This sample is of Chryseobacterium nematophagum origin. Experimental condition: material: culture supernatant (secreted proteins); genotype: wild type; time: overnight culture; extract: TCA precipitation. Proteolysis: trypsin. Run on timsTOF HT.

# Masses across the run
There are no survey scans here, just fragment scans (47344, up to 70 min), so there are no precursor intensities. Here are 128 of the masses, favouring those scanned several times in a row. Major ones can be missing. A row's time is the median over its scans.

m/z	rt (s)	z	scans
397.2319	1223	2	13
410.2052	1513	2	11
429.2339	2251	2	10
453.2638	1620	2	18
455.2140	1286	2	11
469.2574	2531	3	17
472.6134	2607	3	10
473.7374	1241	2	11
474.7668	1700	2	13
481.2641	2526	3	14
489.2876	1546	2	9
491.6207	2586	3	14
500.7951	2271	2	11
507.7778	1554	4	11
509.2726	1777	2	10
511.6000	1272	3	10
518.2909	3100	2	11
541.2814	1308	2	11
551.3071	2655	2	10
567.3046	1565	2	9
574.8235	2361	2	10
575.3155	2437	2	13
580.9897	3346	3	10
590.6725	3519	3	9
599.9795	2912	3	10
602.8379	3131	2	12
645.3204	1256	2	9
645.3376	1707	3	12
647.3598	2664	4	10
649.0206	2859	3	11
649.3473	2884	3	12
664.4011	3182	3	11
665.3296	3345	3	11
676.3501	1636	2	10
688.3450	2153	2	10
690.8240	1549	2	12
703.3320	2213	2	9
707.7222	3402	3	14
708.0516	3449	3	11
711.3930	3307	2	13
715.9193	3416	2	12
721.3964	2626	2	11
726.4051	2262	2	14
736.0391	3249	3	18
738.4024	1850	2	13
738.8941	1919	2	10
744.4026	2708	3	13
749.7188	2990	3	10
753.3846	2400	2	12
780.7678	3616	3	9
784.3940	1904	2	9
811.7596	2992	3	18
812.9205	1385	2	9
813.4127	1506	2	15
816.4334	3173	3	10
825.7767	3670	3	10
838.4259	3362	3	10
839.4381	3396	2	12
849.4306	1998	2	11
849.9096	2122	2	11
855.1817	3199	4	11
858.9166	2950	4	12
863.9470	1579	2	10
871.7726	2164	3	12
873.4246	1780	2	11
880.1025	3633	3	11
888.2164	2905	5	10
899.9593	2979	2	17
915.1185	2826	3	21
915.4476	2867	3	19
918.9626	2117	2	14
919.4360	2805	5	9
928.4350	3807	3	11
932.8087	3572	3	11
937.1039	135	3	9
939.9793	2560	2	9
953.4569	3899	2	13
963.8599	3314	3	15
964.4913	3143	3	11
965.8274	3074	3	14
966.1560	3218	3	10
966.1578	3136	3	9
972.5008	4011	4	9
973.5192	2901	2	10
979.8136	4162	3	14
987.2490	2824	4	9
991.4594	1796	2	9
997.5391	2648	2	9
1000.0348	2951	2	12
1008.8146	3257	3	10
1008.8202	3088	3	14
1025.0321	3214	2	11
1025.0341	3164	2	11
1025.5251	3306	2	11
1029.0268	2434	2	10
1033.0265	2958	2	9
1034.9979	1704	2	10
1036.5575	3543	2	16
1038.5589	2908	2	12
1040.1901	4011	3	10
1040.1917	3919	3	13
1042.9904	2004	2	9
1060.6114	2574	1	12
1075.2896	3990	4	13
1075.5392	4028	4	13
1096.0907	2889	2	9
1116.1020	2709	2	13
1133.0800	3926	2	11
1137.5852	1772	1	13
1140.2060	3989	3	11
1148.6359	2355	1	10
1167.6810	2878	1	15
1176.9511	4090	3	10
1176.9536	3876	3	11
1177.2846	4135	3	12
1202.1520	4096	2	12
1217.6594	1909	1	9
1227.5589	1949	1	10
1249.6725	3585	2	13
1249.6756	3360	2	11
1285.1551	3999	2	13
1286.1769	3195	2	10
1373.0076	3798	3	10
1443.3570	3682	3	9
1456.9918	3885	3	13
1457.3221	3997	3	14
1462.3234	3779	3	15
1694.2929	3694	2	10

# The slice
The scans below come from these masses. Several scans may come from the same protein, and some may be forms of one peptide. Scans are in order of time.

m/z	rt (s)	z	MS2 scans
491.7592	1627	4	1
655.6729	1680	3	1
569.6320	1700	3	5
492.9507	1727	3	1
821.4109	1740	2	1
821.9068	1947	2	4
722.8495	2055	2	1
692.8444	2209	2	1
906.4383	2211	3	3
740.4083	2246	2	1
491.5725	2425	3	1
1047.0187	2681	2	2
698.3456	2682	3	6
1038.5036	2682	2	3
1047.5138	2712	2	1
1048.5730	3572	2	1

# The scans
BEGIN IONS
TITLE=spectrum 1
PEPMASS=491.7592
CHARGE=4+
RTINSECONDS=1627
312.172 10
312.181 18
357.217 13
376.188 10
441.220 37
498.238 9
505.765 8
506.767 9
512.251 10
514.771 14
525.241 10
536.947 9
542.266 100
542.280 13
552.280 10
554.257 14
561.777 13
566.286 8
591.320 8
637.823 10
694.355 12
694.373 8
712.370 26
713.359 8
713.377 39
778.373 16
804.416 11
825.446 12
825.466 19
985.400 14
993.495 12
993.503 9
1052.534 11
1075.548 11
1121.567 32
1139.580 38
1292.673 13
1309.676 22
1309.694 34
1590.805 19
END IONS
Top candidate: EKVTSDHLTQLGLTEHR
Conf.: 0.90
Also possible: none
Protein: Uncharacterized protein (D1632_13200, A0A3M7L9A7)
Marked peaks:
mz,ion
312.18,y2
441.22,y3
542.27,y4
712.37,y6
825.47,y7
804.42,y14²⁺
357.22,b3
1139.58,b10
1309.68,b12
525.24,y4-NH3
694.36,y6-H2O
1590.81,y14-NH3
993.50,b9-H2O
1121.57,b10-H2O
561.78,b10-NH3²⁺
1292.67,b12-NH3

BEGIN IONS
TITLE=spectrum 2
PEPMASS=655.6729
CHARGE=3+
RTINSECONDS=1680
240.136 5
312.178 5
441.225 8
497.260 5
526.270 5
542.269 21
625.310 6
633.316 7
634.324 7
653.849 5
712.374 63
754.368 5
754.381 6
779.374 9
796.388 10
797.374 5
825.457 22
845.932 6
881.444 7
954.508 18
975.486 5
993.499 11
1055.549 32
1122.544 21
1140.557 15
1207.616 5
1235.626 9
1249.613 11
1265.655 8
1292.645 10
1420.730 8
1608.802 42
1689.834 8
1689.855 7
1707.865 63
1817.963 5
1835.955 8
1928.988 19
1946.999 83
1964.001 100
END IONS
Against scan 1, this peptide measures about 0.99 Da heavier. Shared peaks include scan 1's y2, y3, y4, y6 and y7. Moved by the same mass: scan 1's b10 to 1140.56.
Top candidate: EKVTSDHLTQ(deam)LGLTEHR
Conf.: 0.99
Also possible: none
Protein: Uncharacterized protein (D1632_13200, A0A3M7L9A7)
Marked peaks:
mz,ion
312.18,y2
441.23,y3
542.27,y4
712.37,y6
825.46,y7
954.51,y8
1055.55,y9
1420.73,y12
754.38,y13²⁺
1608.80,y14
1707.87,y15
1835.96,y16
797.37,b7
1140.56,b10
796.39,y14-NH3²⁺
1689.86,y15-H2O
845.93,y15-NH3²⁺
1817.96,y16-H2O
240.14,b2-H2O
779.37,b7-H2O
993.50,b9-H2O
497.26,b9-H2O²⁺
1122.54,b10-H2O
1235.63,b11-H2O
1292.65,b12-H2O

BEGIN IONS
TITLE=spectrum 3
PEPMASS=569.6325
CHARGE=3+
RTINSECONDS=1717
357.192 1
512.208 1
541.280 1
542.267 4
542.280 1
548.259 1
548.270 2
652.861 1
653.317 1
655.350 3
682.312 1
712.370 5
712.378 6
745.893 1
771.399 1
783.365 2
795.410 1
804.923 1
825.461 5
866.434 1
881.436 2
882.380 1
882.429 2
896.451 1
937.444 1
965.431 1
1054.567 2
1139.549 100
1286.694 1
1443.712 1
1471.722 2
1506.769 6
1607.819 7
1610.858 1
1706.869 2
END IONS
Compared with scan 1, this peptide measures about 257.13 Da lighter. The peaks in common include that scan's y4, y6 and y7. Moved by the same mass: that scan's b10 to 882.43 (b8 here).
Top candidate: VTSDHLTQLGLTEHR
Conf.: 0.99
Also possible: none
Protein: Uncharacterized protein (D1632_13200, A0A3M7L9A7)
Marked peaks:
mz,ion
542.27,y4
655.35,y5
712.37,y6
825.46,y7
1054.57,y9
652.86,y11²⁺
1506.77,y13
1607.82,y14
653.32,b6
882.43,b8
1286.69,y11-H2O
795.41,y14-H2O²⁺

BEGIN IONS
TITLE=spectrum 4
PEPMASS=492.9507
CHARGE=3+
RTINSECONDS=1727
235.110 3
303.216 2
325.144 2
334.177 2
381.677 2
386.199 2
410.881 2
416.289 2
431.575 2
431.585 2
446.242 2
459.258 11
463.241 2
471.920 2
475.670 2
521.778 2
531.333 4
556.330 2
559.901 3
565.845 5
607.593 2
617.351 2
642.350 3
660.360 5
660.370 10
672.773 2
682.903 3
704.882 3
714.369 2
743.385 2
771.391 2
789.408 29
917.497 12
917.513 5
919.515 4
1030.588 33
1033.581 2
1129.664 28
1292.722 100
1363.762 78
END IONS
Top candidate: IAYVLKEEDLKR
Conf.: 0.99
Also possible: none
Protein: Pyridoxal phosphate-dependent aminotransferase (D1632_16135, A0A3M7L917)
Marked peaks:
mz,ion
303.22,y2
531.33,y4
660.37,y5
789.41,y6
917.51,y7
459.26,y7²⁺
1030.59,y8
1129.66,y9
1292.72,y10
1363.76,y11
642.35,y5-H2O
771.39,y6-H2O
386.20,y6-H2O²⁺
556.33,y9-H2O²⁺
235.11,internal AY
334.18,internal AYV

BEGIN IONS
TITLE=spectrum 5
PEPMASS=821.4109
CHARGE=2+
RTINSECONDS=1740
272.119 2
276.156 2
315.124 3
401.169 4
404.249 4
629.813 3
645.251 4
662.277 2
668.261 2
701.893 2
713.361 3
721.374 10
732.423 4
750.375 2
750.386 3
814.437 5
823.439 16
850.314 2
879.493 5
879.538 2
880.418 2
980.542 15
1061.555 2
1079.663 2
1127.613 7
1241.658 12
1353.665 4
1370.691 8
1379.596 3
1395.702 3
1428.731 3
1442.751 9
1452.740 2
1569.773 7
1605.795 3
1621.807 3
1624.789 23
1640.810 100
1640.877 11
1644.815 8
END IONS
Top candidate: AEAENFTFNTIKEK
Conf.: 0.99
Also possible: none
Protein: Uncharacterized protein (D1632_13200, A0A3M7L9A7)
Marked peaks:
mz,ion
276.16,y2
404.25,y3
732.42,y6
879.49,y7
980.54,y8
1127.61,y9
1241.66,y10
1370.69,y11
721.37,y12²⁺
272.12,b3
401.17,b4
662.28,b6
1353.67,y11-NH3
645.25,b6-NH3

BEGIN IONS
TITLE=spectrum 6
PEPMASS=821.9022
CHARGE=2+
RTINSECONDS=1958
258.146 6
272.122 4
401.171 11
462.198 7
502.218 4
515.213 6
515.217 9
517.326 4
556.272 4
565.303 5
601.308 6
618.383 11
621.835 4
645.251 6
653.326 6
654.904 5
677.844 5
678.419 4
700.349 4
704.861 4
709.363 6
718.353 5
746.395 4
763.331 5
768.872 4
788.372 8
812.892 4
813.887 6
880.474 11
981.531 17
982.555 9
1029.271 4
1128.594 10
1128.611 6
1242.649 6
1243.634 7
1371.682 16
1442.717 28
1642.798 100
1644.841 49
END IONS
Against scan 5, the neutral mass is about 0.98 Da heavier. Recurring here: that scan's b3 and b4. Moved by the same mass: scan 5's y7 to 880.47, y8 to 981.53, y9 to 1128.59, y10 to 1242.65, y11 to 1371.68.
Top candidate: AEAENFTFN(deam)TIKEK
Conf.: 0.95
Also possible: none
Protein: Uncharacterized protein (D1632_13200, A0A3M7L9A7)
Marked peaks:
mz,ion
517.33,y4
618.38,y5
880.47,y7
981.53,y8
1128.59,y9
1242.65,y10
1371.68,y11
1442.72,y12
272.12,b3
401.17,b4
515.21,b5
763.33,b7
258.15,y2-H2O
645.25,b6-NH3
812.89,precursor-H2O²⁺
1642.80,precursor
462.20,internal AENF

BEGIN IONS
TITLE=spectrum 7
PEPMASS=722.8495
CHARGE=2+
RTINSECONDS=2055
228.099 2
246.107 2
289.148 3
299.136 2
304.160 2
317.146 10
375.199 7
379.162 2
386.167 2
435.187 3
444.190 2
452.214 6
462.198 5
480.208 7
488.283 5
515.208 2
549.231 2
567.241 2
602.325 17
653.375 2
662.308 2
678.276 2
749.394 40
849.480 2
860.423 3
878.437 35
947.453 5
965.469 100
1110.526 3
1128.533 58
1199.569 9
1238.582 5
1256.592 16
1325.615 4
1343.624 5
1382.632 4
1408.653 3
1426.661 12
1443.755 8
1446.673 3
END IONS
Top candidate: TSGAYSEFNLAER
Conf.: 0.90
Also possible: none
Protein: Uncharacterized protein (D1632_13200, A0A3M7L9A7)
Marked peaks:
mz,ion
304.16,y2
375.20,y3
488.28,y4
602.33,y5
749.39,y6
878.44,y7
965.47,y8
1128.53,y9
1199.57,y10
1256.59,y11
1343.62,y12
246.11,b3
317.15,b4
480.21,b5
567.24,b6
860.42,y7-H2O
947.45,y8-H2O
1110.53,y9-H2O
1238.58,y11-H2O
1325.62,y12-H2O
228.10,b3-H2O
299.14,b4-H2O
462.20,b5-H2O
549.23,b6-H2O
678.28,b7-H2O
289.15,a4
452.21,a5
379.16,internal SGAY

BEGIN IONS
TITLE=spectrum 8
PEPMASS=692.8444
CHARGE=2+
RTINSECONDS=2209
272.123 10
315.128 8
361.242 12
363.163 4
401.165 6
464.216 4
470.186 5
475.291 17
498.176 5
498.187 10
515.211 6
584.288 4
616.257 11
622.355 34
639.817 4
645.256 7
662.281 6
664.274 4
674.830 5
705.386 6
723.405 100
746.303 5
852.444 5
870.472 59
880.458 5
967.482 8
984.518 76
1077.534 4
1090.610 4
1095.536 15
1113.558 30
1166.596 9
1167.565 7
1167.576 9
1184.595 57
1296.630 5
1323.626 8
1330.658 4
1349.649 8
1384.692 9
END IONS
Relative to scan 5, the neutral mass is about 257.13 Da lighter. Recurring here: that scan's b3, b4 and b6. Shifted by that mass: that scan's y6 to 475.29 (y4 here), y7 to 622.36 (y5 here), y8 to 723.41 (y6 here), y9 to 870.47 (y7 here), y10 to 984.52 (y8 here).
Top candidate: AEAENFTFNTIK
Conf.: 0.99
Also possible: none
Protein: Uncharacterized protein (D1632_13200, A0A3M7L9A7)
Marked peaks:
mz,ion
361.24,y3
475.29,y4
622.36,y5
723.41,y6
870.47,y7
984.52,y8
1113.56,y9
1184.60,y10
272.12,b3
401.17,b4
515.21,b5
662.28,b6
705.39,y6-H2O
967.48,y8-NH3
1095.54,y9-H2O
1166.60,y10-H2O
1167.57,y10-NH3
584.29,y10-NH3²⁺
1296.63,y11-NH3
498.19,b5-NH3
645.26,b6-NH3
746.30,b7-NH3
315.13,internal AEN
464.22,internal TFNT

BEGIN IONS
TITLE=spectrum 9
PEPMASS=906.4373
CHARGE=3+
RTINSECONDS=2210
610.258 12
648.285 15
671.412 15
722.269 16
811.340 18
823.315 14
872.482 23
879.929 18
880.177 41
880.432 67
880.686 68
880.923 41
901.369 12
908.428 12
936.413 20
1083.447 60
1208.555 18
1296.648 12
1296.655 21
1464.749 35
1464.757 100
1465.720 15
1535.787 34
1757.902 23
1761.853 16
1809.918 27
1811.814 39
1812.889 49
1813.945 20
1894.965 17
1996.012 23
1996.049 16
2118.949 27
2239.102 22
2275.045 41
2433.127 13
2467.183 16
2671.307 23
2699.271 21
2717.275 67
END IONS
Top candidate: YSNNNETIM(ox)VAPAGGFYSNPELGKK
Conf.: 0.90
Also possible: none
Protein: Pyridoxal phosphate-dependent aminotransferase (D1632_16135, A0A3M7L917)
Marked peaks:
mz,ion
671.41,y6
872.48,y8
1296.66,y12
1464.75,y14
1535.79,y15
1894.97,y18
1996.01,y19
2239.10,y21
2467.18,y23
722.27,b6
823.32,b7
936.41,b8
1083.45,b9
2717.28,precursor

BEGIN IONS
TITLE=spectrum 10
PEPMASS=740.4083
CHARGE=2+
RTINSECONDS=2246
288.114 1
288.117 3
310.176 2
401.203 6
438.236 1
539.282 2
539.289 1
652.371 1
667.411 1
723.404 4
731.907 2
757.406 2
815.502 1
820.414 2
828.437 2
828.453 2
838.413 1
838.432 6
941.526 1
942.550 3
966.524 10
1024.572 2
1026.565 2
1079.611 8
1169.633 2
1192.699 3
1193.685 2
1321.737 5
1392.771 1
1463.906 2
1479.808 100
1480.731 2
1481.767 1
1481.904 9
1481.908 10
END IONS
Top candidate: SAELLKDALTQYK
Conf.: 0.99
Also possible: none
Protein: Pyridoxal phosphate-dependent aminotransferase (D1632_16135, A0A3M7L917)
Marked peaks:
mz,ion
310.18,y2
438.24,y3
539.28,y4
652.37,y5
723.40,y6
838.43,y7
966.52,y8
1079.61,y9
1192.70,y10
1321.74,y11
1392.77,y12
288.12,b3
401.20,b4
757.41,b7
828.45,b8
941.53,b9
820.41,y7-H2O
1024.57,b10-H2O
1479.81,precursor

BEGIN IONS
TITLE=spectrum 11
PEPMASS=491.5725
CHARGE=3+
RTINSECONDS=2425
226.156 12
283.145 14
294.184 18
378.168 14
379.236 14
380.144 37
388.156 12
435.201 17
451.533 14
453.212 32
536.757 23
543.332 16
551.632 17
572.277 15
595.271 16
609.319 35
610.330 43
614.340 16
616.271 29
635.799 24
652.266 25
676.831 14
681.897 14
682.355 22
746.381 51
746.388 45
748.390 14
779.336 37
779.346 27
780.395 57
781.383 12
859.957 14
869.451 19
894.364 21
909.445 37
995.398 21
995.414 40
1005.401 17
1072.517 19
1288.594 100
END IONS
Top candidate: ALTDYYHSLDFK
Conf.: 0.99
Also possible: none
Protein: Pyridoxal phosphate-dependent aminotransferase (D1632_16135, A0A3M7L917)
Marked peaks:
mz,ion
294.18,y2
609.32,y5
746.38,y6
909.45,y7
1072.52,y8
536.76,y8²⁺
1288.59,y10
635.80,y10-H2O²⁺
380.14,internal TDY

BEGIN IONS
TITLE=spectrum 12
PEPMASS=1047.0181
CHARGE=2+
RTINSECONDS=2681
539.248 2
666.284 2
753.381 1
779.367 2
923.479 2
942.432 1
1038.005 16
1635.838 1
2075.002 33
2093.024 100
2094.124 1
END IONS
Top candidate: QDVDHALYIDGITINDYK
Conf.: 0.90
Also possible: none
Protein: Uncharacterized protein (D1632_13200, A0A3M7L9A7)
Marked peaks:
mz,ion
539.25,y4
753.38,y6
923.48,y8
1635.84,y14
666.28,b6
779.37,b7
942.43,b8
1038.01,precursor-H2O²⁺
2093.02,precursor

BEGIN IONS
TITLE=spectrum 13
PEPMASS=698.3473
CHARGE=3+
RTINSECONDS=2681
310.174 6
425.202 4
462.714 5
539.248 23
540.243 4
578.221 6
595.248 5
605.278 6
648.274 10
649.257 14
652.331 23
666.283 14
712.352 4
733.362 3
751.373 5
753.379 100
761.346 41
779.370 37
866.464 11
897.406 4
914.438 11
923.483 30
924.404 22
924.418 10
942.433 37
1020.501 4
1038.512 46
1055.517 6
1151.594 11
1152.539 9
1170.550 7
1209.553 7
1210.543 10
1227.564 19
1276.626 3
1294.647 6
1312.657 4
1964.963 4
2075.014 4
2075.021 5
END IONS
The same neutral mass as scan 12, in a different charge state and at about the same time. The peaks in common include that scan's b6, b7, b8, y4, y6 and y8.
Top candidate: QDVDHALYIDGITINDYK
Conf.: 0.99
Also possible: none
Protein: Uncharacterized protein (D1632_13200, A0A3M7L9A7)
Marked peaks:
mz,ion
310.17,y2
425.20,y3
539.25,y4
652.33,y5
753.38,y6
866.46,y7
923.48,y8
1038.51,y9
1151.59,y10
1964.96,y17
595.25,b5
666.28,b6
779.37,b7
942.43,b8
1055.52,b9
1170.55,b10
1227.56,b11
1020.50,y9-H2O
578.22,b5-NH3
648.27,b6-H2O
649.26,b6-NH3
924.42,b8-H2O
462.71,b8-H2O²⁺
1152.54,b10-H2O
1209.55,b11-H2O
1210.54,b11-NH3
605.28,b11-H2O²⁺
712.35,b13-H2O²⁺
751.37,a7
914.44,a8

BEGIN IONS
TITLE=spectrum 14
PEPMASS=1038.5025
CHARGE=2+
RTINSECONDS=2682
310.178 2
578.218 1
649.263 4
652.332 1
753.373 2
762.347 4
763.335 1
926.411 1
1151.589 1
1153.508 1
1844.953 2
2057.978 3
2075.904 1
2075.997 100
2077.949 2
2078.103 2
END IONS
Against scan 13, the neutral mass is about 17.03 Da lighter. The peaks in common include that scan's y2, y5, y6 and y10. Shifted by that mass: scan 13's b5 to 578.22, b6 to 649.26, b7 to 762.35, b10 to 1153.51.
Top candidate: (pyro)-QDVDHALYIDGITINDYK
Conf.: 0.90
Also possible: none
Protein: Uncharacterized protein (D1632_13200, A0A3M7L9A7)
Marked peaks:
mz,ion
310.18,y2
652.33,y5
753.37,y6
1151.59,y10
578.22,b5
649.26,b6
762.35,b7
1153.51,b10
2076.00,precursor

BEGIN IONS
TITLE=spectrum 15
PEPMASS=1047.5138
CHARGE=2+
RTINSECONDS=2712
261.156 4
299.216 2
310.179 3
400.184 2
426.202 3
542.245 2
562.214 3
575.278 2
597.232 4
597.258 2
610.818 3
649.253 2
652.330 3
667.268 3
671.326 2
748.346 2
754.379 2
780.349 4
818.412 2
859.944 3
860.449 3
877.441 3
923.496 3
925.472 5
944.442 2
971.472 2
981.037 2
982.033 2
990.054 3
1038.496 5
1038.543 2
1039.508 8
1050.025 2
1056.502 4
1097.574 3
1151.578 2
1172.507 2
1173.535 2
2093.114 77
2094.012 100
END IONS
Relative to scan 12, this peptide measures about 0.99 Da heavier. Shared peaks include that scan's y8. Shifted by that mass: that scan's b6 to 667.27, b7 to 780.35.
Top candidate: Q(deam)DVDHALYIDGITINDYK
Conf.: 0.85
Also possible: none
Protein: Uncharacterized protein (D1632_13200, A0A3M7L9A7)
Marked peaks:
mz,ion
310.18,y2
652.33,y5
923.50,y8
1038.50,y9
1151.58,y10
818.41,y14²⁺
925.47,y16²⁺
667.27,b6
780.35,b7
1056.50,b9
671.33,b12²⁺
649.25,b6-H2O
2094.01,precursor

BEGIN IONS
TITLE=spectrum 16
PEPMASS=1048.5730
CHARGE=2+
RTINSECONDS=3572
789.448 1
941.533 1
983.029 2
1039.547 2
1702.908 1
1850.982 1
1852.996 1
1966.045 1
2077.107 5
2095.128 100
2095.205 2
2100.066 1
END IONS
Top candidate: SAELLKDALTQYKLEFNL
Conf.: 0.60
Also possible: none
Protein: Pyridoxal phosphate-dependent aminotransferase (D1632_16135, A0A3M7L917), if the peptide is right
Marked peaks:
mz,ion
941.53,b9
1850.98,b16
983.03,b17²⁺
1039.55,precursor-H2O²⁺

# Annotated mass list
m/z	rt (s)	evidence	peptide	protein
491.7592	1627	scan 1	EKVTSDHLTQLGLTEHR	Uncharacterized protein (A0A3M7L9A7)
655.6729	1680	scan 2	EKVTSDHLTQ(deam)LGLTEHR	Uncharacterized protein (A0A3M7L9A7)
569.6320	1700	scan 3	VTSDHLTQLGLTEHR	Uncharacterized protein (A0A3M7L9A7)
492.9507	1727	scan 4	IAYVLKEEDLKR	Pyridoxal phosphate-dependent aminotransferase (A0A3M7L917)
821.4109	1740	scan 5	AEAENFTFNTIKEK	Uncharacterized protein (A0A3M7L9A7)
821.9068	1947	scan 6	AEAENFTFN(deam)TIKEK	Uncharacterized protein (A0A3M7L9A7)
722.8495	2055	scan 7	TSGAYSEFNLAER	Uncharacterized protein (A0A3M7L9A7)
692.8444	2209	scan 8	AEAENFTFNTIK	Uncharacterized protein (A0A3M7L9A7)
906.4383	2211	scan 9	YSNNNETIM(ox)VAPAGGFYSNPELGKK	Pyridoxal phosphate-dependent aminotransferase (A0A3M7L917)
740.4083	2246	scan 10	SAELLKDALTQYK	Pyridoxal phosphate-dependent aminotransferase (A0A3M7L917)
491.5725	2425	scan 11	ALTDYYHSLDFK	Pyridoxal phosphate-dependent aminotransferase (A0A3M7L917)
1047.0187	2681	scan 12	QDVDHALYIDGITINDYK	Uncharacterized protein (A0A3M7L9A7)
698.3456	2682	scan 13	QDVDHALYIDGITINDYK	Uncharacterized protein (A0A3M7L9A7)
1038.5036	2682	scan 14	(pyro)-QDVDHALYIDGITINDYK	Uncharacterized protein (A0A3M7L9A7)
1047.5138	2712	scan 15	Q(deam)DVDHALYIDGITINDYK	Uncharacterized protein (A0A3M7L9A7)
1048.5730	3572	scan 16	SAELLKDALTQYKLEFNL (uncertain)	Pyridoxal phosphate-dependent aminotransferase (A0A3M7L917), if the peptide is right

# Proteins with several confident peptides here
- Scans 1, 2, 3, 5, 6, 7, 8, 12, 13, 14 and 15: 6 peptides of Uncharacterized protein (D1632_13200, A0A3M7L9A7). These scans cover residues 74-102 and 109-139 of its 345 residues.
- Scans 4, 9, 10 and 11: 4 peptides of Pyridoxal phosphate-dependent aminotransferase (D1632_16135, A0A3M7L917). These scans cover residues 75-86, 344-368 and 372-396 of its 401 residues. Scan 16 may belong here too.